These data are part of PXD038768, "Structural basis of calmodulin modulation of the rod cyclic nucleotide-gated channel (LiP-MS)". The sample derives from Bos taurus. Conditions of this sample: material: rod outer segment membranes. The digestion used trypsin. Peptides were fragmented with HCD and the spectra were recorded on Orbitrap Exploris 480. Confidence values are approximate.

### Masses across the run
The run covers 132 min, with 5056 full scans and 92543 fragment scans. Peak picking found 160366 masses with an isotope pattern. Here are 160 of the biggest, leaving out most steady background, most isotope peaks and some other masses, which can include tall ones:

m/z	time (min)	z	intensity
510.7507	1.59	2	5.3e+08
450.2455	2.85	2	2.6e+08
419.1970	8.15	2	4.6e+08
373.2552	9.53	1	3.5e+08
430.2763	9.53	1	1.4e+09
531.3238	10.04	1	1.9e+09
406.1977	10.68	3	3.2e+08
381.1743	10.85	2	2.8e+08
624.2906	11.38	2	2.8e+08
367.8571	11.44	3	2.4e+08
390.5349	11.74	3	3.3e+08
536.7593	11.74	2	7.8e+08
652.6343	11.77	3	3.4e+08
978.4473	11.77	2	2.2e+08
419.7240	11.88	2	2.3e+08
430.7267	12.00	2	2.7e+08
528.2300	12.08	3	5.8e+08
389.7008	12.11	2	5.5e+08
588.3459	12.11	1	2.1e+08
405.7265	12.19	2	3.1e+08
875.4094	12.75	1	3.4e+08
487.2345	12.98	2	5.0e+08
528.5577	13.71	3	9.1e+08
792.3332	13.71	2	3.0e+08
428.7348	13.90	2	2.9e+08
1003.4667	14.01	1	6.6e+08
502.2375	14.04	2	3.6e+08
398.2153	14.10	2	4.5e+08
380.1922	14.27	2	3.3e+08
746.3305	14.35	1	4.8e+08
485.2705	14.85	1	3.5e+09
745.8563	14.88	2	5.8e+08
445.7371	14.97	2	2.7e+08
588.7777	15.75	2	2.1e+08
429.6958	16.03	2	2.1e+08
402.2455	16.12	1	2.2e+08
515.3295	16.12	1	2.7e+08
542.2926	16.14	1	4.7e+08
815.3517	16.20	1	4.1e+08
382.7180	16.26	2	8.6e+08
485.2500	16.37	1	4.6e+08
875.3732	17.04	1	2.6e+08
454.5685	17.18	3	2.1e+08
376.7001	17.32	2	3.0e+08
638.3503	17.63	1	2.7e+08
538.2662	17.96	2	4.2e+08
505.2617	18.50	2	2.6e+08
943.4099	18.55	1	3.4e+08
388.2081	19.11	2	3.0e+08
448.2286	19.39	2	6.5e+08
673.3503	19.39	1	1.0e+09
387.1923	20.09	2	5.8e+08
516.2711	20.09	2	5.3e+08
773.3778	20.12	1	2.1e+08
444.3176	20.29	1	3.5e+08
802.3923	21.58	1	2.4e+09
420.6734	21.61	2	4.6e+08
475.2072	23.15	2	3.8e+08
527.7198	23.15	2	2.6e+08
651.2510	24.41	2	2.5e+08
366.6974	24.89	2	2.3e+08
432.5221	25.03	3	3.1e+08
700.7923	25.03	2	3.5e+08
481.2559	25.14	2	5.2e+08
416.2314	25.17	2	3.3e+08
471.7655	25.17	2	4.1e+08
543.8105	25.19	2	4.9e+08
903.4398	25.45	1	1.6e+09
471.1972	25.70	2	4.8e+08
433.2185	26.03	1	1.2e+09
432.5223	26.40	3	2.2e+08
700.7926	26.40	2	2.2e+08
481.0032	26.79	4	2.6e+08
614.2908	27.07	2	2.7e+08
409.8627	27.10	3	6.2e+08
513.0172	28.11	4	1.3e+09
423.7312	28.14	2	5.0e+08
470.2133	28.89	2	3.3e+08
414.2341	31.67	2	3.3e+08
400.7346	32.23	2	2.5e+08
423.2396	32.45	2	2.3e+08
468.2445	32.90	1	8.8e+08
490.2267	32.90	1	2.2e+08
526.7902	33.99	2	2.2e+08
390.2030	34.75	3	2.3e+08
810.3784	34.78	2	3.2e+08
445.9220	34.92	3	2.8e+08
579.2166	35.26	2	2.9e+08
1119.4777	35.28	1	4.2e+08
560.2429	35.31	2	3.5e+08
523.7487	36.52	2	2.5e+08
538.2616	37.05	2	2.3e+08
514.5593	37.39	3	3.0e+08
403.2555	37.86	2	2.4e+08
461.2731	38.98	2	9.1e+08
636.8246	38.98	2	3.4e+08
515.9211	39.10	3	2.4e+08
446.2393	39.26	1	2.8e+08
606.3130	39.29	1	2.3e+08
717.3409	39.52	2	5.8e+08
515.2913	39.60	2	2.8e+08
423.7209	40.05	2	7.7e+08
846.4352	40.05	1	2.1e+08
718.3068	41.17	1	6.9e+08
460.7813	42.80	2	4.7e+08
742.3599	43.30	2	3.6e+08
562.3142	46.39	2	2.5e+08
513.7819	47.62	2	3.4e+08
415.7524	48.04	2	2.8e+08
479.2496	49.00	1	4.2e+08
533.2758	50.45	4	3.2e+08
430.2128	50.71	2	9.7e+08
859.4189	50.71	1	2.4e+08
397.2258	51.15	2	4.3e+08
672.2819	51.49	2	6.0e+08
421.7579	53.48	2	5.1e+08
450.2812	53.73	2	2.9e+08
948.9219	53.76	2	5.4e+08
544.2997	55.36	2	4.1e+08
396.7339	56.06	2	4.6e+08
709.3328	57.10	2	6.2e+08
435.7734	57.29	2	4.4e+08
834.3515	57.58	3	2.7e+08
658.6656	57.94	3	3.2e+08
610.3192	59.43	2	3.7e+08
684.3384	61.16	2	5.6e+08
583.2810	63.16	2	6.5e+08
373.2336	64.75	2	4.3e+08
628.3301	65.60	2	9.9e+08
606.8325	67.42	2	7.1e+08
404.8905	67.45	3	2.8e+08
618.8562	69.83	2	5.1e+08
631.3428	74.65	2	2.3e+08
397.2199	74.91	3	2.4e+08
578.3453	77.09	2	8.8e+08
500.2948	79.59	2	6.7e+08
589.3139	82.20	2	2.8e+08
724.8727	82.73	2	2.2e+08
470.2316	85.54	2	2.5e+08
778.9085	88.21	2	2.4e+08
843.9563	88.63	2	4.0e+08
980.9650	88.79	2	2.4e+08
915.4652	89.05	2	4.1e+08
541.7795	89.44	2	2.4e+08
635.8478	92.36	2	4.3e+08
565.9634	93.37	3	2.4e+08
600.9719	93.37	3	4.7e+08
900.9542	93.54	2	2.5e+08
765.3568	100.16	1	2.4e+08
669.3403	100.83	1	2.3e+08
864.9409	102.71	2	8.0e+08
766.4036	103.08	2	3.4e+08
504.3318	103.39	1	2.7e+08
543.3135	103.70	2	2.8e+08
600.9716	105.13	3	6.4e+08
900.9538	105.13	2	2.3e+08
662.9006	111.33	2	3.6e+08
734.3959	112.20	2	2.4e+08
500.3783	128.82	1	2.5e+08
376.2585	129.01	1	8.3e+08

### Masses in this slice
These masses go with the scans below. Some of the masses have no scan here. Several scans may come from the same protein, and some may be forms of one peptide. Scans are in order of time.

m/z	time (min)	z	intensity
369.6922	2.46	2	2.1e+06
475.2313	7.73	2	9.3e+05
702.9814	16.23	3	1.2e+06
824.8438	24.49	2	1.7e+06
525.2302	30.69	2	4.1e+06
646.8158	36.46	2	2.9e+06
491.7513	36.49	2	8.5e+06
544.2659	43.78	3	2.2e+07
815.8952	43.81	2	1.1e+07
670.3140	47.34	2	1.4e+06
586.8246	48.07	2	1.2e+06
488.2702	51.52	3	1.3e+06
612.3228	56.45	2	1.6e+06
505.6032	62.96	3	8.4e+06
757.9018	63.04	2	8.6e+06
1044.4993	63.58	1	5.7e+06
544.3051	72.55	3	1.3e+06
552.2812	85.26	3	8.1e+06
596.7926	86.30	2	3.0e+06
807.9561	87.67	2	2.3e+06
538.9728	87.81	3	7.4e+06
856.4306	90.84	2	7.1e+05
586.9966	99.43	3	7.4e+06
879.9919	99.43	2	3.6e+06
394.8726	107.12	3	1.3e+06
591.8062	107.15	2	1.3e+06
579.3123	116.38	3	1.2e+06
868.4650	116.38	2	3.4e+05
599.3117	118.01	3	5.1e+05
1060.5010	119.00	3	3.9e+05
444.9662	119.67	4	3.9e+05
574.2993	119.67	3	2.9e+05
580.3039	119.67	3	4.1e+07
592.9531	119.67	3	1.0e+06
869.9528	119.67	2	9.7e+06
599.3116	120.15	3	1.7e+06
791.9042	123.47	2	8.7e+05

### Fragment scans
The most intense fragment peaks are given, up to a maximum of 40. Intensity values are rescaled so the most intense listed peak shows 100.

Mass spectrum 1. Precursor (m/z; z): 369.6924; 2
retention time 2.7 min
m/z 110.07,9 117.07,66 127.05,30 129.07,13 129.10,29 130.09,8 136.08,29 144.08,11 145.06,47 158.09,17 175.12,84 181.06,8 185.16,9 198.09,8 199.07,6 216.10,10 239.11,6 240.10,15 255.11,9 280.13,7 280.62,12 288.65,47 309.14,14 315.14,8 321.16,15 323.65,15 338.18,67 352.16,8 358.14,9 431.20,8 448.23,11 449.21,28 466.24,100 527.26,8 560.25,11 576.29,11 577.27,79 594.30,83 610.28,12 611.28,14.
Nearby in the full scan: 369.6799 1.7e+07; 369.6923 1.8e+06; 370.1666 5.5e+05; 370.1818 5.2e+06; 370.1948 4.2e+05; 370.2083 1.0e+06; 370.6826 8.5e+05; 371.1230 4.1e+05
Peaks accounted for:
610.28: y6
129.10: y1-H2O
130.09: y1-NH3
Plausible peptides:
* KGFGSDK [possible, 55%]
* something unlisted [possible, 45%]
From: Annexin A6 (ANXA6, P79134), if the peptide is right

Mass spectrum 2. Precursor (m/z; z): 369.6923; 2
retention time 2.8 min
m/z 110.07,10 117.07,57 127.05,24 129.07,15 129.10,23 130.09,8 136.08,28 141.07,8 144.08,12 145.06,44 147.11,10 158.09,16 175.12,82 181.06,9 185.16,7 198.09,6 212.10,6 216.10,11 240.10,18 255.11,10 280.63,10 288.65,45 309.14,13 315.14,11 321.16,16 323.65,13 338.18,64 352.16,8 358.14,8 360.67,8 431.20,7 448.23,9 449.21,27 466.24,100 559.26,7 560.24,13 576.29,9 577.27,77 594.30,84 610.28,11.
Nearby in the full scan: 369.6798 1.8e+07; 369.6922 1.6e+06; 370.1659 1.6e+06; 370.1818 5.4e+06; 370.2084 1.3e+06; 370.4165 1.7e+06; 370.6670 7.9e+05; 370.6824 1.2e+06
Peaks accounted for:
147.11: y1
610.28: y6
129.10: y1-H2O
130.09: y1-NH3
Plausible peptides:
* KGFGSDK [possible, 40%]
* something unlisted [possible, 60%]
From: Annexin A6 (ANXA6, P79134), if the peptide is right

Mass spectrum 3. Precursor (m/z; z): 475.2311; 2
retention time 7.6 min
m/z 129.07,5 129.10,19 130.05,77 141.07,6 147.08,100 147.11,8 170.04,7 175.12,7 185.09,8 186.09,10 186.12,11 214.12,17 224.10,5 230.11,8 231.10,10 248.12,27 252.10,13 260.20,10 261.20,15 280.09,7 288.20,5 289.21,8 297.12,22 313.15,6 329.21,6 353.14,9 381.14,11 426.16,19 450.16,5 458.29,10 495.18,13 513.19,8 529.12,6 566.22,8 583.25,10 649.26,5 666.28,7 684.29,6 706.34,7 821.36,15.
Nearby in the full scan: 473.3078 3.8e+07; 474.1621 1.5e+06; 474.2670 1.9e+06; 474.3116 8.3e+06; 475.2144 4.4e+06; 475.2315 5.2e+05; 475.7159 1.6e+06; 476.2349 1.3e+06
Peaks accounted for:
175.12: y1
706.34: y6
821.36: y7
Plausible peptides:
* KDEVSESR [likely, 75%]
* something unlisted [unlikely, 25%]
From: Neurofilament light polypeptide (NEFL, P02548), if the peptide is right

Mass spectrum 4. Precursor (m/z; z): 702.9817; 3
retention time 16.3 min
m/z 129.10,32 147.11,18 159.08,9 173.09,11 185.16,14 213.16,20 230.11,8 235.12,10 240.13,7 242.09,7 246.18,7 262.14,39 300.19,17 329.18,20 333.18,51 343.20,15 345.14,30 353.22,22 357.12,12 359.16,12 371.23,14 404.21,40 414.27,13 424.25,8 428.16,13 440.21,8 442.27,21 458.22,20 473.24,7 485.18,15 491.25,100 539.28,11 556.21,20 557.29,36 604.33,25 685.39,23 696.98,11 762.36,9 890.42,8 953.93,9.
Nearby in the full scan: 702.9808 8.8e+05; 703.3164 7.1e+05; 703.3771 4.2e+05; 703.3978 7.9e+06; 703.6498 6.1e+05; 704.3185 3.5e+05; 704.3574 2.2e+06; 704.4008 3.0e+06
Peaks accounted for:
147.11: y1
762.36: y7
890.42: y9
953.93: y17(2+)
129.10: y1-H2O
173.09: a2
696.98: precursor-H2O(3+)
Plausible peptides:
* EAEEEEKKDEGAGEEQATK [possible, 60%]
* something unlisted [possible, 40%]
From: Neurofilament light polypeptide (NEFL, P02548), if the peptide is right

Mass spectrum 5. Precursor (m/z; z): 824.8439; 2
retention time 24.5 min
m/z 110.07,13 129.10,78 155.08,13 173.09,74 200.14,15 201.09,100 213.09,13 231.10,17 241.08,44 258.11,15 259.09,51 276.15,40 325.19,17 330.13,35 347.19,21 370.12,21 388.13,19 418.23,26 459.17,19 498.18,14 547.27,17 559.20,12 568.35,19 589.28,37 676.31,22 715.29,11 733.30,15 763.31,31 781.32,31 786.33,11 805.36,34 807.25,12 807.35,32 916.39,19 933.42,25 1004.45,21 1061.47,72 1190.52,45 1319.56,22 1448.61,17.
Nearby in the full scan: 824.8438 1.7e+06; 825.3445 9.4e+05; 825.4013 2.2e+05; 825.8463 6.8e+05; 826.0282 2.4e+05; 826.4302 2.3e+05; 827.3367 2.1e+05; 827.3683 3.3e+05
Peaks accounted for:
418.23: y4
547.27: y5
676.31: y6
1061.47: y10
1190.52: y11
1319.56: y12
1448.61: y13
201.09: b2
330.13: b3
459.17: b4
129.10: y1-H2O
200.14: y2-H2O
173.09: a2
258.11: internal-EGA
370.12: internal-EEE-H2O
388.13: internal-EEE
Plausible peptides:
* EAEEEEGAQEEEAAK [probable, 95%]
From: Neurofilament light polypeptide (NEFL, P02548)

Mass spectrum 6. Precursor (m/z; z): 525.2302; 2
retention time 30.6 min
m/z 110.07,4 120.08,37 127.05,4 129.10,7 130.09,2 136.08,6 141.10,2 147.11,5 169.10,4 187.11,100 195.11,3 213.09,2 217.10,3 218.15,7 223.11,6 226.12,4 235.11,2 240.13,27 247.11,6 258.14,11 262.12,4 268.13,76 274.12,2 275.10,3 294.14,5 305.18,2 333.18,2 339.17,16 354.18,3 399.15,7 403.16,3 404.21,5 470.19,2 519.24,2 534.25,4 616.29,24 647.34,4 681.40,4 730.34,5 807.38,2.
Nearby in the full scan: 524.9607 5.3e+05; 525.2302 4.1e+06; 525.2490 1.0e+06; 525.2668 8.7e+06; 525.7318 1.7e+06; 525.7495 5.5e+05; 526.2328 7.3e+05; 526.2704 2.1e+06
Peaks accounted for:
147.11: y1
218.15: y2
333.18: y3
404.21: y4
519.24: y5
616.29: y6
730.34: y7
129.10: y1-H2O
130.09: y1-NH3
399.15: internal-PDAD
470.19: internal-PDADA
120.08: immonium F
Plausible peptides:
* GDFNPDADAK [confident, 99%]
From: Annexin A6 (ANXA6, P79134)

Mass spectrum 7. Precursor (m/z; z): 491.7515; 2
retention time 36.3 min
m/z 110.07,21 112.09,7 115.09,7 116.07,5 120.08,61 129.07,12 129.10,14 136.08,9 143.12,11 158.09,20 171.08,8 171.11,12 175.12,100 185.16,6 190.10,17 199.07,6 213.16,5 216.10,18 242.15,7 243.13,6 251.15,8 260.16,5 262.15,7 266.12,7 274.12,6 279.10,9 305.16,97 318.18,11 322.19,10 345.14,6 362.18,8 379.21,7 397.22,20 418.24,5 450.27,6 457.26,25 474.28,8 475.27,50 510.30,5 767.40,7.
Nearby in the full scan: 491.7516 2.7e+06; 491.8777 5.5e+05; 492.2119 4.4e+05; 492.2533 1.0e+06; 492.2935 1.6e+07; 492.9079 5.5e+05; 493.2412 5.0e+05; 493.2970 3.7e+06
Peaks accounted for:
260.16: y2
397.22: y3
510.30: y4
767.40: y6
216.10: b2
345.14: b3
242.15: y2-H2O
243.13: y2-NH3
379.21: y3-H2O
199.07: b2-NH3
110.07: immonium H
Plausible peptides:
* TNEQIHQL [probable, 90%]
From: Annexin A6 (ANXA6, P79134)

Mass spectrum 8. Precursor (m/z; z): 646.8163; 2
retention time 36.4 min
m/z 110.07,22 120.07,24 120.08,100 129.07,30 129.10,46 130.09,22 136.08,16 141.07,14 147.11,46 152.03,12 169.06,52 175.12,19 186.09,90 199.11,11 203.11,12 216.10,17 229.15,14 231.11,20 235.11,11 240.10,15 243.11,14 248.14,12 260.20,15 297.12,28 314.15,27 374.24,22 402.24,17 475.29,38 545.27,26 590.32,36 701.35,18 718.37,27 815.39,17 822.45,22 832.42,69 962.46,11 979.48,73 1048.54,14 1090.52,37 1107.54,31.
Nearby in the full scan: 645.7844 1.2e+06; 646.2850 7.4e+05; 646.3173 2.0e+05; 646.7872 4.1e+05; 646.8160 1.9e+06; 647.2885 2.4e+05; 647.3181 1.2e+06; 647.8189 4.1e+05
Peaks accounted for:
147.11: y1
260.20: y2
374.24: y3
475.29: y4
590.32: y5
718.37: y6
832.42: y7
979.48: y8
1107.54: y9
186.09: b2
314.15: b3
129.10: y1-H2O
130.09: y1-NH3
701.35: y6-NH3
815.39: y7-NH3
962.46: y8-NH3
1090.52: y9-NH3
545.27: y9-H2O(2+)
169.06: b2-NH3
297.12: b3-NH3
216.10: internal-TN
243.11: internal-NQ
120.08: immonium F
Plausible peptides:
* GQQFNQDTNLK [confident, 99%]
From: Neutral cholesterol ester hydrolase 1 (NCEH1, Q1JQE6)

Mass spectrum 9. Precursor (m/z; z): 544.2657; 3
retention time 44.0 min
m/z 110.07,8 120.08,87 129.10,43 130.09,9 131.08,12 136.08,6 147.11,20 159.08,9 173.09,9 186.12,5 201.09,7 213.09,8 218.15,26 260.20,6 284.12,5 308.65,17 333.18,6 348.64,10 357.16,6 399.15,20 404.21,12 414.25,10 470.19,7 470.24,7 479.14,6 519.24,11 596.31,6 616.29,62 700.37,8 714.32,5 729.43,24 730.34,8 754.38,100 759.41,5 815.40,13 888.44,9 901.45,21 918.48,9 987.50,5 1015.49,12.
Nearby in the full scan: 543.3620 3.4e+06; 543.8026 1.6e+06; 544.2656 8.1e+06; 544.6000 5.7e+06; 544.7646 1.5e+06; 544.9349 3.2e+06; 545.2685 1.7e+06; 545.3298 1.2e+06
Relative to scan 6, this peptide measures about 581.33 Da heavier. Recurring here: that scan's y1, y2, y3, y4, y5, y6 and y7.
Peaks accounted for:
147.11: y1
218.15: y2
333.18: y3
404.21: y4
519.24: y5
616.29: y6
308.65: y6(2+)
730.34: y7
159.08: b2
414.25: b4
754.38: b8
901.45: b9
1015.49: b10
129.10: y1-H2O
130.09: y1-NH3
357.16: y7-NH3(2+)
131.08: a2
987.50: a10
213.09: internal-PD
284.12: internal-PDA
399.15: internal-PDAD
470.19: internal-PDADA
120.08: immonium F
Plausible peptides:
* GTVRPAGDFNPDADAK [confident, 99%]
From: Annexin A6 (ANXA6, P79134)

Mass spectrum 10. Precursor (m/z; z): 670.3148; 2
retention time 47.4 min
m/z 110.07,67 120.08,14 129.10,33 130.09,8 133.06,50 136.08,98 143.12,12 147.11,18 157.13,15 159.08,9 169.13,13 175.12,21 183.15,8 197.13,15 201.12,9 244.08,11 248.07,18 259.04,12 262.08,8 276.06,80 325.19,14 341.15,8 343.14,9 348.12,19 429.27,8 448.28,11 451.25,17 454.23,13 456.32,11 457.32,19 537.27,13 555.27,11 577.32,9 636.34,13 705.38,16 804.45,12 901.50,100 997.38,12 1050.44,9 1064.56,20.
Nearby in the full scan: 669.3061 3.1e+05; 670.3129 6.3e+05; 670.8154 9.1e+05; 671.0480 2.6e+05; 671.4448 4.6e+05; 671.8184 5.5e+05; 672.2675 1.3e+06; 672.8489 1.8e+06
Peaks accounted for:
147.11: y1
448.28: y4
577.32: y5
705.38: y6
804.45: y7
901.50: y8
451.25: y8(2+)
1064.56: y9
276.06: b2
129.10: y1-H2O
130.09: y1-NH3
248.07: a2
169.13: internal-PV-CO
197.13: internal-PV
201.12: internal-TV
325.19: internal-PVQ
454.23: internal-PVQE
555.27: internal-PVQET
136.08: immonium Y
Plausible peptides:
* DC[+57.0215]YPVQETVTK [confident, 99%]
From: Mammalian ependymin-related protein 1 (EPDR1, A6QLI0)

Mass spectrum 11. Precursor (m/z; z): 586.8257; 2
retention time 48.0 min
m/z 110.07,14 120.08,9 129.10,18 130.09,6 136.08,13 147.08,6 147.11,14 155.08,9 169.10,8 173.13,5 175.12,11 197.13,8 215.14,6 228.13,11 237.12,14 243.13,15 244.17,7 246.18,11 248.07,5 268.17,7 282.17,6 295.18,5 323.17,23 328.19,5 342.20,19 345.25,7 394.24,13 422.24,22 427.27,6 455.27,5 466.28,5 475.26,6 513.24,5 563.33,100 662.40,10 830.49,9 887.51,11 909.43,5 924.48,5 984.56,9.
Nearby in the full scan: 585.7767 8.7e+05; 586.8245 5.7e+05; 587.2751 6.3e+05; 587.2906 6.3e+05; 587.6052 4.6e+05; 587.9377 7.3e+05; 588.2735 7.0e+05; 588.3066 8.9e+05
Peaks accounted for:
175.12: y1
466.28: y4
563.33: y5
662.40: y6
830.49: y8
887.51: y9
984.56: y10
268.17: internal-PAV
323.17: internal-PGPA
422.24: internal-PGPAV
Plausible peptides:
* STPGPAVPPPPR [confident, 99%]
From: Transmembrane protein 163 (TMEM163, A6QQX9)

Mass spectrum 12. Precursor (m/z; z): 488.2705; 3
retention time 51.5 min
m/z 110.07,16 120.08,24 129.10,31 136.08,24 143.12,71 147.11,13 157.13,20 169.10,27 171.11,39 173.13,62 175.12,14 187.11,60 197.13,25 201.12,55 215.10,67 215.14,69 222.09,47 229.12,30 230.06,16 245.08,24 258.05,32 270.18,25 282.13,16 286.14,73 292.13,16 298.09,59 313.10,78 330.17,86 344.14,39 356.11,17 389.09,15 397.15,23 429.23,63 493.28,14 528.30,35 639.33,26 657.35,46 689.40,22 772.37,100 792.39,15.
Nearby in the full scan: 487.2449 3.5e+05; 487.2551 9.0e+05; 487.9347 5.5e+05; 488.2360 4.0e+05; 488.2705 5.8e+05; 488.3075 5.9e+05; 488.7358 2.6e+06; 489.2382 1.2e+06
Peaks accounted for: nothing assigned
Plausible peptides: no peptide assigned

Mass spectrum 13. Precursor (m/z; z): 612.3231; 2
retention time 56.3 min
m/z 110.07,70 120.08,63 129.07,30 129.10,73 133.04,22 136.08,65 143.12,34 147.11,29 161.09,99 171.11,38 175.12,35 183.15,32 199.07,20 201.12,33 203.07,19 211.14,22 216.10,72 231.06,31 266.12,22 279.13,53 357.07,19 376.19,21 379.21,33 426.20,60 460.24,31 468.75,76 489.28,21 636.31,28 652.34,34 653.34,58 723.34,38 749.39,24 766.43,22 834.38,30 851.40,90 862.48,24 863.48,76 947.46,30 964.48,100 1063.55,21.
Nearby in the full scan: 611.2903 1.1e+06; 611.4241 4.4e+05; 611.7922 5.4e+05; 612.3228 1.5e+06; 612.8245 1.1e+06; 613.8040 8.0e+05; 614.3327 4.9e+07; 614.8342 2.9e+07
Peaks accounted for:
161.09: y2
216.10: b2
723.34: b6
851.40: b7
426.20: b7(2+)
964.48: b8
1063.55: b9
862.48: y8-NH3
199.07: b2-NH3
834.38: b7-NH3
947.46: b8-NH3
379.21: internal-QIH
110.07: immonium H
Plausible peptides:
* TNEQIHQLVAA [confident, 99%]
From: Annexin A6 (ANXA6, P79134)

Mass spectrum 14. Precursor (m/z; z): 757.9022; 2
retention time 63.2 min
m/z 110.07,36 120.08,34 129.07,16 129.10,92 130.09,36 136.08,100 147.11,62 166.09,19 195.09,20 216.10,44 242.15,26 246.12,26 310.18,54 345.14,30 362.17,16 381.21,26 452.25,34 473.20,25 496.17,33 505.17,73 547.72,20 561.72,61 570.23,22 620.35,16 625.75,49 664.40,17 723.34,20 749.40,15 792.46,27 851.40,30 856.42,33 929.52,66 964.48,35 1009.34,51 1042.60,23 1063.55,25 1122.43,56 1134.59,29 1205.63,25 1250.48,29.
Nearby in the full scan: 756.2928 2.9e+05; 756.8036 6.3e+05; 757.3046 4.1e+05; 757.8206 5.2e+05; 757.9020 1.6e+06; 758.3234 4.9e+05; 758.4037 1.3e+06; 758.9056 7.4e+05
Against scan 13, the neutral mass is about 291.16 Da heavier. Recurring here: scan 13's b2, b6, b7, b8 and b9. Shifted by that mass: that scan's y2 to 452.25 (y4 here).
Peaks accounted for:
147.11: y1
310.18: y2
381.21: y3
452.25: y4
664.40: y6
792.46: y7
929.52: y8
1042.60: y9
216.10: b2
345.14: b3
473.20: b4
723.34: b6
851.40: b7
964.48: b8
1063.55: b9
1134.59: b10
1205.63: b11
129.10: y1-H2O
130.09: y1-NH3
749.40: precursor-NH3(2+)
242.15: internal-QI
110.07: immonium H
136.08: immonium Y
Plausible peptides:
* TNEQIHQLVAAYK [confident, 99%]
From: Annexin A6 (ANXA6, P79134)

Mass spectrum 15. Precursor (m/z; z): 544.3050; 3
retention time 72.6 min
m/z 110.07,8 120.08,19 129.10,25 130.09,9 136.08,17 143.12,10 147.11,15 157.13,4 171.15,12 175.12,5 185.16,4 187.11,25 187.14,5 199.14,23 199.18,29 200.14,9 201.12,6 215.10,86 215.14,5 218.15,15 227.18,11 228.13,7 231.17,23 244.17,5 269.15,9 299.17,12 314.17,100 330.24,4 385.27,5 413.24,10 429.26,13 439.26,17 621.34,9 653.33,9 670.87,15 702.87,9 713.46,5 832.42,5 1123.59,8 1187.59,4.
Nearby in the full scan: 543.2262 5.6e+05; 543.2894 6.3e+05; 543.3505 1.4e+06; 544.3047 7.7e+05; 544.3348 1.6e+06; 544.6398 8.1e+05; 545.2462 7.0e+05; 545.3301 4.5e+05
Peaks accounted for:
147.11: y1
218.15: y2
832.42: y8
653.33: y12(2+)
702.87: y13(2+)
227.18: b2
129.10: y1-H2O
130.09: y1-NH3
200.14: y2-H2O
201.12: y2-NH3
621.34: y12-CH4SO(2+)
670.87: y13-CH4SO(2+)
199.18: a2
136.08: immonium Y
Plausible peptides:
* LIVGLM[+15.9949]RPPAYADAK [probable, 90%]
From: Annexin A6 (ANXA6, P79134)

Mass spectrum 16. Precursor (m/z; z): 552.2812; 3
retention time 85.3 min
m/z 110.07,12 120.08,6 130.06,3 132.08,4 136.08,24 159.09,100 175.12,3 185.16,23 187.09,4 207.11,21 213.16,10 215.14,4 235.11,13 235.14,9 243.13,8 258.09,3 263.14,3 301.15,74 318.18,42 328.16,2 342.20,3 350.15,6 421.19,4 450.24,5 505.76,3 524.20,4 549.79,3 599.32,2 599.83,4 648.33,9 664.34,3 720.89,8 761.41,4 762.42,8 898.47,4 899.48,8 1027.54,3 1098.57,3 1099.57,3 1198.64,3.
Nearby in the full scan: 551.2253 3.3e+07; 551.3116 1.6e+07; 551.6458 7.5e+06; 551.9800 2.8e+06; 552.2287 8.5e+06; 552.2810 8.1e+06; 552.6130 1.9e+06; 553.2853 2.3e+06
Peaks accounted for: nothing assigned
Plausible peptides: unidentified

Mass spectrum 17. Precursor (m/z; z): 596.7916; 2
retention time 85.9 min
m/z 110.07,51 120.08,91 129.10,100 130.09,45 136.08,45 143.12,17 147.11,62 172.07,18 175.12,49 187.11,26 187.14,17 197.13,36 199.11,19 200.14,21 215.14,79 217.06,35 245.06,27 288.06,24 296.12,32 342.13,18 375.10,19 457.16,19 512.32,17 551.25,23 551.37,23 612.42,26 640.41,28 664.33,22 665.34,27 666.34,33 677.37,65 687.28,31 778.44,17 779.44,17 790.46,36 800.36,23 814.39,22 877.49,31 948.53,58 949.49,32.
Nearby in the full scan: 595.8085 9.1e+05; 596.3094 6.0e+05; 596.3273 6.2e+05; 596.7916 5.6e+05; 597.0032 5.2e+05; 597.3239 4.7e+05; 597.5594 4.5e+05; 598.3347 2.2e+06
Peaks accounted for:
175.12: y1
677.37: y6
790.46: y7
877.49: y8
948.53: y9
245.06: b2
687.28: b7
800.36: b8
217.06: a2
120.08: immonium F
Plausible peptides:
* M[+15.9949]D[-18.0106]ASLGNLFAR [probable, 90%]
From: Protein FAM3C (FAM3C, A5PKI3)

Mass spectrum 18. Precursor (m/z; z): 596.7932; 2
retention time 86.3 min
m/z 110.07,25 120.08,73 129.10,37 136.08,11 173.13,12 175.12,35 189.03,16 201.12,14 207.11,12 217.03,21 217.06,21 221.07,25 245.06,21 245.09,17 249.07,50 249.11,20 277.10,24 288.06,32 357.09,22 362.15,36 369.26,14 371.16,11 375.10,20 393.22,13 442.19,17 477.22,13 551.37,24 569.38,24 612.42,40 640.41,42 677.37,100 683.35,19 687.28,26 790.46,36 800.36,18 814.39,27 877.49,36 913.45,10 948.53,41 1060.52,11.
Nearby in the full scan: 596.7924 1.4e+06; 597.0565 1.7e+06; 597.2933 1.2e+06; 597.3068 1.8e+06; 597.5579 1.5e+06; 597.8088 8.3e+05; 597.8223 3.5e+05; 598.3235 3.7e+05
Same precursor as scan 17 and at about the same time. Shared peaks include scan 17's b2, b7, b8, y1, y6, y7, y8 and y9.
Peaks accounted for:
175.12: y1
393.22: y3
677.37: y6
790.46: y7
877.49: y8
948.53: y9
245.06: b2
687.28: b7
800.36: b8
217.06: a2
120.08: immonium F
Plausible peptides:
* M[+15.9949]D[-18.0106]ASLGNLFAR [probable, 90%]
From: Protein FAM3C (FAM3C, A5PKI3)

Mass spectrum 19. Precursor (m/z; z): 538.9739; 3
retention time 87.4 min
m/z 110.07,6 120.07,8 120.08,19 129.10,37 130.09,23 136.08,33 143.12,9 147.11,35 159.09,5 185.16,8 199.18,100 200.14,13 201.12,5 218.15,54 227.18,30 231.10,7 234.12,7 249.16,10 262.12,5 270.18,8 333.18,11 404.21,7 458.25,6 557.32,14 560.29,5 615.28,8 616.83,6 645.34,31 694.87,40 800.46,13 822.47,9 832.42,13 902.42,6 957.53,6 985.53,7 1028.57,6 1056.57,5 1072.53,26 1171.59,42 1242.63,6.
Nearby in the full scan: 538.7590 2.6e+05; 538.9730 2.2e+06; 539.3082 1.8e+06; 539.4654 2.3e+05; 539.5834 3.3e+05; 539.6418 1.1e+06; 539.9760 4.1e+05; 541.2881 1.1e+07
Relative to scan 15, the neutral mass is about 15.99 Da lighter. The peaks in common include that scan's b2, y1, y2 and y8. Moved by the same mass, divided by the ion's charge: that scan's y12(2+) to 645.34, y13(2+) to 694.87.
Peaks accounted for:
147.11: y1
218.15: y2
333.18: y3
404.21: y4
832.42: y8
560.29: y10(2+)
616.83: y11(2+)
645.34: y12(2+)
694.87: y13(2+)
227.18: b2
129.10: y1-H2O
130.09: y1-NH3
200.14: y2-H2O
201.12: y2-NH3
199.18: a2
270.18: internal-IVG
458.25: internal-GLMR
615.28: internal-PPAYAD
136.08: immonium Y
Plausible peptides:
* LIVGLMRPPAYADAK [confident, 99%]
From: Annexin A6 (ANXA6, P79134)

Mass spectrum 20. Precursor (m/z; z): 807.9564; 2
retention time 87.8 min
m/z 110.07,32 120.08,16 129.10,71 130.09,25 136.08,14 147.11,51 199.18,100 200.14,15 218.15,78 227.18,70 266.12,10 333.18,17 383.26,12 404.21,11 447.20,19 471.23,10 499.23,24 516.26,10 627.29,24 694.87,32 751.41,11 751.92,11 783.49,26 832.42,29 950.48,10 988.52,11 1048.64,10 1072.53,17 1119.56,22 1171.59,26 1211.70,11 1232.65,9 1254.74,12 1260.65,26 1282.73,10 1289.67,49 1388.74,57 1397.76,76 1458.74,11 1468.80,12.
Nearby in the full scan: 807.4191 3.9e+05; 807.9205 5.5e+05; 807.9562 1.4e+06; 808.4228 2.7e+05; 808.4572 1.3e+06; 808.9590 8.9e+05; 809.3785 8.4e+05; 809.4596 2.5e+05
Same neutral mass as scan 19, at another charge and at about the same time. The peaks in common include scan 19's b2, y1, y2, y3, y4, y8 and y13(2+).
Peaks accounted for:
147.11: y1
218.15: y2
333.18: y3
404.21: y4
832.42: y8
988.52: y9
1119.56: y10
1232.65: y11
1289.67: y12
1388.74: y13
694.87: y13(2+)
751.41: y14(2+)
227.18: b2
383.26: b4
783.49: b7
1211.70: b11
1282.73: b12
1397.76: b13
1468.80: b14
129.10: y1-H2O
130.09: y1-NH3
200.14: y2-H2O
199.18: a2
1254.74: a12
136.08: immonium Y
751.92: y14(2+) iso1
Plausible peptides:
* LIVGLMRPPAYADAK [confident, 99%]
From: Annexin A6 (ANXA6, P79134)

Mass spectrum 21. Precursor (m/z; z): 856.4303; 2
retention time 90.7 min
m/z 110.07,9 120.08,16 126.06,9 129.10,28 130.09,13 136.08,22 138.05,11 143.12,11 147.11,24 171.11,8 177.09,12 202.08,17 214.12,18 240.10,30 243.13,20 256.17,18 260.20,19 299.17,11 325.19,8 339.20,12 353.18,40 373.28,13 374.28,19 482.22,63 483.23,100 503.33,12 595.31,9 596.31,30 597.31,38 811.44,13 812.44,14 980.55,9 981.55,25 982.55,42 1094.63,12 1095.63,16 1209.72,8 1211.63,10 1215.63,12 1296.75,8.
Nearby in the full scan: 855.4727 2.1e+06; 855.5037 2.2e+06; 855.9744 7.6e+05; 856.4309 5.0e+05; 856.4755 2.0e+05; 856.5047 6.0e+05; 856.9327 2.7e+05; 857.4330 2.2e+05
Peaks accounted for: nothing assigned
Plausible peptides: no peptide assigned

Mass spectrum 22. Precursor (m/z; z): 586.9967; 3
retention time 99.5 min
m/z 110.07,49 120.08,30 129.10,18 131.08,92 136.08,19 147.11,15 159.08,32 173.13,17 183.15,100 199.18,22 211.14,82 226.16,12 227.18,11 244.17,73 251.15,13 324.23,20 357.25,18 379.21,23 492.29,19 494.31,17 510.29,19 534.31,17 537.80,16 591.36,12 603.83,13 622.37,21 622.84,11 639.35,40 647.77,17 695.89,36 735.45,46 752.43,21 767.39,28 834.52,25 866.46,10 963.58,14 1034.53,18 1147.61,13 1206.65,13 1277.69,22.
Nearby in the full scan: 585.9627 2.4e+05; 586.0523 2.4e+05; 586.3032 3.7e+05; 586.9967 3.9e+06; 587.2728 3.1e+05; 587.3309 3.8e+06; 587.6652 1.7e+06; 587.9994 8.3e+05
Peaks accounted for:
147.11: y1
244.17: y2
357.25: y3
494.31: y4
622.37: y5
735.45: y6
834.52: y7
1206.65: y10
603.83: y10(2+)
1277.69: y11
639.35: y11(2+)
695.89: y12(2+)
752.43: y13(2+)
534.31: y14(3+)
159.08: b2
129.10: y1-H2O
226.16: y2-H2O
537.80: y9-NH3(2+)
131.08: a2
183.15: internal-PL-CO
199.18: internal-LI-CO
211.14: internal-PL
227.18: internal-LI
251.15: internal-HL
324.23: internal-PLI
379.21: internal-LQH
492.29: internal-LQHL
510.29: internal-PLIAD
110.07: immonium H
Plausible peptides:
* SAPLIADQEVLQHLPK [confident, 99%]
From: Neutral cholesterol ester hydrolase 1 (NCEH1, Q1JQE6)

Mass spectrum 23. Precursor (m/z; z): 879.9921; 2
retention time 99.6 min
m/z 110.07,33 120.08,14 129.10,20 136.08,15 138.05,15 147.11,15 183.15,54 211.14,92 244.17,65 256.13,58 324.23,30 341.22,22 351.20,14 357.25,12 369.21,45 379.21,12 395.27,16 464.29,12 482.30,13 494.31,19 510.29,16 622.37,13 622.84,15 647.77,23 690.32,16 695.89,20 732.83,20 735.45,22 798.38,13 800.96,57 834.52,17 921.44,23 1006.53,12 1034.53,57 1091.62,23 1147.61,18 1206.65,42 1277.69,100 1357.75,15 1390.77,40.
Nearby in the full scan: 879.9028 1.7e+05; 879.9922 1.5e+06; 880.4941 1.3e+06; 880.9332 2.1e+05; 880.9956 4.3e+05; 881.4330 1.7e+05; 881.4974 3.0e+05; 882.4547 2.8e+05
Same neutral mass as scan 22, in a different charge state and at about the same time. Shared peaks include that scan's y3, y4, y5, y6, y7, y10, y11 and y12(2+).
Peaks accounted for:
147.11: y1
244.17: y2
357.25: y3
494.31: y4
622.37: y5
735.45: y6
834.52: y7
1091.62: y9
1206.65: y10
1277.69: y11
1390.77: y12
695.89: y12(2+)
800.96: y14(2+)
256.13: b3
369.21: b4
482.30: b5
129.10: y1-H2O
351.20: b4-H2O
464.29: b5-H2O
341.22: a4
183.15: internal-PL-CO
211.14: internal-PL
324.23: internal-PLI
379.21: internal-LQH
395.27: internal-APLI
510.29: internal-PLIAD
110.07: immonium H
Plausible peptides:
* SAPLIADQEVLQHLPK [confident, 99%]
From: Neutral cholesterol ester hydrolase 1 (NCEH1, Q1JQE6)

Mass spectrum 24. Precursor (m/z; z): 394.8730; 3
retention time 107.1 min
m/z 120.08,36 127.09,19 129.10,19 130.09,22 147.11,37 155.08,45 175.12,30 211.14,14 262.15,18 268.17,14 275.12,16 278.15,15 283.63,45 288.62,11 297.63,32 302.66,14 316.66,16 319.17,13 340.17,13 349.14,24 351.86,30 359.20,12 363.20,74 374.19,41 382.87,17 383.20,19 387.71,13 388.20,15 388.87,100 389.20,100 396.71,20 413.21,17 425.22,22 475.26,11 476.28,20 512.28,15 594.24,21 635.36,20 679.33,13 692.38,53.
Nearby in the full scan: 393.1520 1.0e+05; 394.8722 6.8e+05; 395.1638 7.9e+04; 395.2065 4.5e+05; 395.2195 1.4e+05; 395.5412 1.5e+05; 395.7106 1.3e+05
Peaks accounted for:
175.12: y1
262.15: y2
363.20: y3
476.28: y4
351.86: y9(3+)
594.24: b5
388.87: precursor-H2O(3+)
389.20: precursor-NH3(3+)
Plausible peptides:
* EAILELITSR with a calcium ion in place of two protons (+37.947 Da) (unlocalised) [probable, 90%]
From: Annexin A6 (ANXA6, P79134)

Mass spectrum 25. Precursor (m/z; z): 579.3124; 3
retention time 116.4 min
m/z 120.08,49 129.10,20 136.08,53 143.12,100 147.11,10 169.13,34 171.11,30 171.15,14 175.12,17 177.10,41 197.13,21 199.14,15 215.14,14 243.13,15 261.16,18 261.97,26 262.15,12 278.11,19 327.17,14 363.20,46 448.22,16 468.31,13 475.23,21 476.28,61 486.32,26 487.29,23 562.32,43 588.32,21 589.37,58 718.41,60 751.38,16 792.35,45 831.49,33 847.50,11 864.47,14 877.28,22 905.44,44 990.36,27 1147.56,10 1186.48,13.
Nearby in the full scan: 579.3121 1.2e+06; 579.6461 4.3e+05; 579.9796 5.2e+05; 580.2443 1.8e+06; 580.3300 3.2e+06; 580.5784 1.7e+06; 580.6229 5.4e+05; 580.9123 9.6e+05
Relative to scan 24, the neutral mass is about 553.32 Da heavier. Recurring here: scan 24's y1, y2, y3 and y4. Moved by the same mass: that scan's b5 to 1147.56 (b11 here).
Peaks accounted for:
175.12: y1
262.15: y2
363.20: y3
476.28: y4
589.37: y5
718.41: y6
831.49: y7
792.35: b8
905.44: b9
1147.56: b11
177.10: a2
197.13: internal-IT-H2O
215.14: internal-IT
243.13: internal-LE
120.08: immonium F
Plausible peptides:
* GFGSDKEAILELITSR [confident, 99%]
From: Annexin A6 (ANXA6, P79134)

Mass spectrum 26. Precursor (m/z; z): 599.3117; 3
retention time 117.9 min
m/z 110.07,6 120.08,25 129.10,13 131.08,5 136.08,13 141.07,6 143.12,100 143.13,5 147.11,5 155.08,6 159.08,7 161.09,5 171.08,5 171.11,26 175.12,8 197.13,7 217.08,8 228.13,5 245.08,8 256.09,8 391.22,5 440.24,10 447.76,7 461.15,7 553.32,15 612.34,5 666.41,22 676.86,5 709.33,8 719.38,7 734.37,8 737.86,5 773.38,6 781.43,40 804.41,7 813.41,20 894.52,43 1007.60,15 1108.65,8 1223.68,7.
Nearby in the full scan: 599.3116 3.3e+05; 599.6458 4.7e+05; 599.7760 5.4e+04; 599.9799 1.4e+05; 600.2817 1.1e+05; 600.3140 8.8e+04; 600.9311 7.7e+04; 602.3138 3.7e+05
Peaks accounted for:
175.12: y1
440.24: y3
553.32: y4
666.41: y5
781.43: y6
391.22: y6(2+)
894.52: y7
447.76: y7(2+)
1007.60: y8
1108.65: y9
1223.68: y10
612.34: y10(2+)
676.86: y11(2+)
734.37: y12(2+)
813.41: y14(2+)
171.11: b2
228.13: b3
804.41: y14-H2O(2+)
143.12: a2
131.08: internal-GT-CO
141.07: internal-GT-H2O
159.08: internal-GT
217.08: internal-TD
245.08: internal-DE
461.15: internal-TDED
110.07: immonium H
Plausible peptides:
* GLGTDEDTIIDIIAH[+57.0215]R [likely, 75%]
* something unlisted [unlikely, 25%]
From: Annexin A6 (ANXA6, P79134), if the peptide is right

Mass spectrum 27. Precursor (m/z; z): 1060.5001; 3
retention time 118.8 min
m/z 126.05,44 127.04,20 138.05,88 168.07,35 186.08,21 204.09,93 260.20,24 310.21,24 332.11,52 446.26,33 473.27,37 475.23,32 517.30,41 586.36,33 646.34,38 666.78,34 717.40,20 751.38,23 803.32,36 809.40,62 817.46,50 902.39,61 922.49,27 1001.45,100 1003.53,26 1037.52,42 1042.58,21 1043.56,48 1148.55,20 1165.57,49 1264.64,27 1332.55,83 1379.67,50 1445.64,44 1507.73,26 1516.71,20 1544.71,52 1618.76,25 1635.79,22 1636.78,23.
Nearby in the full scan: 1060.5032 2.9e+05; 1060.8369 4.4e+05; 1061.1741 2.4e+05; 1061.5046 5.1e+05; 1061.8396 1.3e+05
Peaks accounted for:
260.20: y2
446.26: y4
517.30: y5
646.34: y6
809.40: y7
922.49: y8
1037.52: y9
1165.57: y10
1264.64: y11
1379.67: y12
1507.73: y13
1635.79: y14
803.32: b7
902.39: b8
1001.45: b9
1332.55: b12
666.78: b12(2+)
1445.64: b13
1544.71: b14
1148.55: y10-NH3
1618.76: y14-NH3
1516.71: a14
332.11: internal-SED
Plausible peptides:
* GTREEDDVVSEDLVQQDVQDLYEAGELK [confident, 99%]
From: Annexin A6 (ANXA6, P79134)

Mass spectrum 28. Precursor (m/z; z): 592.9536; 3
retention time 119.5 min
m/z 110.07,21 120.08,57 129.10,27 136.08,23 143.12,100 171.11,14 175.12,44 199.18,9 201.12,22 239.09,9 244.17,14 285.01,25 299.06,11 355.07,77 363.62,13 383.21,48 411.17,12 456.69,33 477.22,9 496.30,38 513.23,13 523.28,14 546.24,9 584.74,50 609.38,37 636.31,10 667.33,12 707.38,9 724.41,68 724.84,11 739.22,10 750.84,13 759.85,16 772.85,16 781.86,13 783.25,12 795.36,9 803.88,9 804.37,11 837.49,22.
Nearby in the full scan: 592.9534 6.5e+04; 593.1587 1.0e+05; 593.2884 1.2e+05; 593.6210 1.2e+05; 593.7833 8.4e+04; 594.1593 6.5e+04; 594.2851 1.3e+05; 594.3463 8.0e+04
Peaks accounted for:
175.12: y1
383.21: y3
496.30: y4
609.38: y5
724.41: y6
837.49: y7
667.33: y11(2+)
724.84: y12(2+)
803.88: y14(2+)
171.11: b2
707.38: y6-NH3
795.36: y14-NH3(2+)
143.12: a2
110.07: immonium H
804.37: y14(2+) iso1
Plausible peptides:
* GLGTDEDTIIDIIAHR plus a calcium ion in place of two protons (+37.947 Da), site not determined [probable, 90%]
From: Annexin A6 (ANXA6, P79134)

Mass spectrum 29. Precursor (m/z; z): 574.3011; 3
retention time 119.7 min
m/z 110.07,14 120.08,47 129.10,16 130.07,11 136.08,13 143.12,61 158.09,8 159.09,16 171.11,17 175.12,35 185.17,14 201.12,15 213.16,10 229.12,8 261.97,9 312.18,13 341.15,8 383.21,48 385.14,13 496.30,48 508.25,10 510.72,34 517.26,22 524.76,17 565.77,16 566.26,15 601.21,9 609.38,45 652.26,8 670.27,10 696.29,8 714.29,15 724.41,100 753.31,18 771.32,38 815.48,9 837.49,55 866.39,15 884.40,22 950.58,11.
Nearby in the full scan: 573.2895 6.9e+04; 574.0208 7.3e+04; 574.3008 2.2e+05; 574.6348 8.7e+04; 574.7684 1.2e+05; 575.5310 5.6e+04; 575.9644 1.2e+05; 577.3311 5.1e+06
Peaks accounted for:
175.12: y1
312.18: y2
383.21: y3
496.30: y4
609.38: y5
724.41: y6
837.49: y7
950.58: y8
171.11: b2
670.27: b7
771.32: b8
884.40: b9
158.09: y1-NH3
652.26: b7-H2O
753.31: b8-H2O
866.39: b9-H2O
143.12: a2
201.12: internal-ID-CO
229.12: internal-ID
385.14: internal-GTD[-18.0106]E
110.07: immonium H
Plausible peptides:
* GLGTD[-18.0106]EDTIIDIIAHR [unlikely, 25%]
* GLGTDED[-18.0106]TIIDIIAHR [unlikely, 25%]
* GLGT[-18.0106]DEDTIIDIIAHR [unlikely, 20%]
* GLGTDE[-18.0106]DTIIDIIAHR [unlikely, 15%]
* something unlisted [unlikely, 15%]
The peaks do not settle the modification site.
From: Annexin A6 (ANXA6, P79134)

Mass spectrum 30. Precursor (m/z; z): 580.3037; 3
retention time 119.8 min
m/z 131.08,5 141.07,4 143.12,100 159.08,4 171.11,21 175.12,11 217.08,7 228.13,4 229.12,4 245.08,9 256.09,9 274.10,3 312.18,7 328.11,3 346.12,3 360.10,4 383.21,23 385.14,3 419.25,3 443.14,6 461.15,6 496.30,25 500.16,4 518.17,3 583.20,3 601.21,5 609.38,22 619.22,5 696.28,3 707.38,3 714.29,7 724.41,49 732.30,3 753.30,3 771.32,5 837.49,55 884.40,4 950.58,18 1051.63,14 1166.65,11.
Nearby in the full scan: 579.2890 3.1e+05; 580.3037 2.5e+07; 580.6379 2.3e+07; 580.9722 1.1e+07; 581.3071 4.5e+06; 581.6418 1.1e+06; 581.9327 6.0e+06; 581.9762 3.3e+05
Relative to scan 28, the neutral mass is about 37.95 Da lighter. Recurring here: that scan's b2, y1, y3, y4, y5, y6 and y7.
Peaks accounted for:
175.12: y1
312.18: y2
383.21: y3
496.30: y4
609.38: y5
724.41: y6
837.49: y7
419.25: y7(2+)
950.58: y8
1051.63: y9
1166.65: y10
171.11: b2
228.13: b3
707.38: y6-NH3
771.32: b8-H2O
884.40: b9-H2O
143.12: a2
131.08: internal-GT-CO
141.07: internal-GT-H2O
159.08: internal-GT
217.08: internal-TD
229.12: internal-ID
245.08: internal-DE
256.09: internal-GTD-H2O
274.10: internal-GTD
328.11: internal-TDE-H2O
346.12: internal-TDE
360.10: internal-DED
461.15: internal-TDED
Plausible peptides:
* GLGTDEDTIIDIIAHR [confident, 99%]
From: Annexin A6 (ANXA6, P79134)

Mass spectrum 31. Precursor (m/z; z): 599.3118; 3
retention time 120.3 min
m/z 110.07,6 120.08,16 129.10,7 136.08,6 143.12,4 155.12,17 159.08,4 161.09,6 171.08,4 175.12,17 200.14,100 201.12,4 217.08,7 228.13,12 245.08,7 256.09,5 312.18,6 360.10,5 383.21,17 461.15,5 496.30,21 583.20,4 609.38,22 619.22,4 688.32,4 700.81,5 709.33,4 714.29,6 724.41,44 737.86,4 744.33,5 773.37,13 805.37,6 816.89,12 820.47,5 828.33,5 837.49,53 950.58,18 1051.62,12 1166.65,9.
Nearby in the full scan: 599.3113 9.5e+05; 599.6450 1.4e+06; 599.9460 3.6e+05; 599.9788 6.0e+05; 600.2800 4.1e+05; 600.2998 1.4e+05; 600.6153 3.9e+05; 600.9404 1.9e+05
Against scan 30, this peptide measures about 57.02 Da heavier. Shared peaks include that scan's y3, y4, y5, y6, y7, y8, y9 and y10. Shifted by that mass: scan 30's b2 to 228.13.
Peaks accounted for:
175.12: y1
312.18: y2
383.21: y3
496.30: y4
609.38: y5
724.41: y6
837.49: y7
950.58: y8
1051.62: y9
1166.65: y10
228.13: b2
820.47: y7-NH3
828.33: b8-H2O
200.14: a2
159.08: internal-GT
217.08: internal-TD
245.08: internal-DE
360.10: internal-DED
461.15: internal-TDED
110.07: immonium H
Plausible peptides:
* [+57.0215]-GLGTDEDTIIDIIAHR [likely, 65%]
* something unlisted [unlikely, 35%]
From: Annexin A6 (ANXA6, P79134), if the peptide is right

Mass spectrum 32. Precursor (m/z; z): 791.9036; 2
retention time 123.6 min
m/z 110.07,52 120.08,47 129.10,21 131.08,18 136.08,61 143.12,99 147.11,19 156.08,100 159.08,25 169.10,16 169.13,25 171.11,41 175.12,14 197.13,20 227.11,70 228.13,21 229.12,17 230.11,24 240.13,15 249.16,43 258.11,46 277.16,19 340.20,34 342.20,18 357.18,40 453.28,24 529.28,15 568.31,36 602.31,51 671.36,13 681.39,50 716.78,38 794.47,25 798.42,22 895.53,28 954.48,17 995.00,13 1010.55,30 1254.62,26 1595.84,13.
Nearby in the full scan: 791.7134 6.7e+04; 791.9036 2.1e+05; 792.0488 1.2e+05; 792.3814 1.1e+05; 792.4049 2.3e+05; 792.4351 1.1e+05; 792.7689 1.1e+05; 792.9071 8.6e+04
Compared with scan 30, the neutral mass is about 156.10 Da lighter. Shared peaks include scan 30's b2 and b3. Shifted by that mass: that scan's y2 to 156.08 (y1 here), y3 to 227.11 (y2 here), y4 to 340.20 (y3 here), y5 to 453.28 (y4 here), y6 to 568.31 (y5 here).
Peaks accounted for:
156.08: y1
227.11: y2
340.20: y3
453.28: y4
568.31: y5
681.39: y6
794.47: y7
895.53: y8
1010.55: y9
1254.62: y11
171.11: b2
228.13: b3
143.12: a2
131.08: internal-GT-CO
159.08: internal-GT
229.12: internal-ID
342.20: internal-IID
110.07: immonium H
Plausible peptides:
* GLGTDEDTIIDIIAH [confident, 99%]
From: Annexin A6 (ANXA6, P79134)

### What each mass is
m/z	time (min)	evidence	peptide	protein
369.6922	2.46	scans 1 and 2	KGFGSDK (uncertain)	ANXA6, if the peptide is right
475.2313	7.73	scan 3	KDEVSESR (uncertain)	NEFL, if the peptide is right
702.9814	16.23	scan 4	EAEEEEKKDEGAGEEQATK (uncertain)	NEFL, if the peptide is right
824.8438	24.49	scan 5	EAEEEEGAQEEEAAK	NEFL
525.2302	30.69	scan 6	GDFNPDADAK	ANXA6
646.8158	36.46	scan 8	GQQFNQDTNLK	NCEH1
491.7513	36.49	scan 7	TNEQIHQL	ANXA6
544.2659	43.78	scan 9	GTVRPAGDFNPDADAK	ANXA6
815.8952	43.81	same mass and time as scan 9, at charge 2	GTVRPAGDFNPDADAK	ANXA6
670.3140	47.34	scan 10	DC[+57.0215]YPVQETVTK	EPDR1
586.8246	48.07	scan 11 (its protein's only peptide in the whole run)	STPGPAVPPPPR	TMEM163 (rests on one peptide)
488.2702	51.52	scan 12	unlabelled	-
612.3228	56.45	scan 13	TNEQIHQLVAA	ANXA6
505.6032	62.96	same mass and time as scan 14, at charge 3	TNEQIHQLVAAYK	ANXA6
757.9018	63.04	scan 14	TNEQIHQLVAAYK	ANXA6
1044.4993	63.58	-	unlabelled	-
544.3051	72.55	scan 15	LIVGLM[+15.9949]RPPAYADAK	ANXA6
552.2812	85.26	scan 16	unlabelled	-
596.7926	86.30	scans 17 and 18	M[+15.9949]D[-18.0106]ASLGNLFAR	FAM3C
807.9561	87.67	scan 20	LIVGLMRPPAYADAK	ANXA6
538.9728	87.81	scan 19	LIVGLMRPPAYADAK	ANXA6
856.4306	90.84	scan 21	unlabelled	-
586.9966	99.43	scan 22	SAPLIADQEVLQHLPK	NCEH1
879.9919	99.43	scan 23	SAPLIADQEVLQHLPK	NCEH1
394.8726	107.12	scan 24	EAILELITSR with a calcium ion in place of two protons (+37.947 Da); the site is not settled	ANXA6
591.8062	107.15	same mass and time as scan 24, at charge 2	EAILELITSR, carrying a calcium ion in place of two protons (+37.947 Da) at an undetermined site	ANXA6
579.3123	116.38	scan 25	GFGSDKEAILELITSR	ANXA6
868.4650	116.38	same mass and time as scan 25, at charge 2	GFGSDKEAILELITSR	ANXA6
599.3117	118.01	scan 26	GLGTDEDTIIDIIAH[+57.0215]R (uncertain)	ANXA6, if the peptide is right
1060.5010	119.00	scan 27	GTREEDDVVSEDLVQQDVQDLYEAGELK	ANXA6
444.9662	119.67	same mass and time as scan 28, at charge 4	GLGTDEDTIIDIIAHR + a calcium ion in place of two protons (+37.947 Da) (site open)	ANXA6
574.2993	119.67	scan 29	GLGTD[-18.0106]EDTIIDIIAHR (site uncertain)	ANXA6
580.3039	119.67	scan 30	GLGTDEDTIIDIIAHR	ANXA6
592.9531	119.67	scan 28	GLGTDEDTIIDIIAHR and a calcium ion in place of two protons (+37.947 Da), position not fixed by the fragments	ANXA6
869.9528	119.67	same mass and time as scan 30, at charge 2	GLGTDEDTIIDIIAHR	ANXA6
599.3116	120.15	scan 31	[+57.0215]-GLGTDEDTIIDIIAHR (uncertain)	ANXA6, if the peptide is right
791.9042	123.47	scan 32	GLGTDEDTIIDIIAH	ANXA6

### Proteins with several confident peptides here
- Scans 6, 7, 9, 13, 14, 15, 19, 20, 24, 25, 27, 28, 29, 30 and 32: 11 peptides of Annexin A6 (ANXA6, P79134). These scans cover residues 35-50, 85-99, 123-135, 164-191, 355-370 and 378-393 of its 673 residues. Scans 1, 2, 26 and 31 may belong here too.
- Scans 8, 22 and 23: 2 peptides of Neutral cholesterol ester hydrolase 1 (NCEH1, Q1JQE6). These scans cover residues 201-211 and 324-339 of its 408 residues.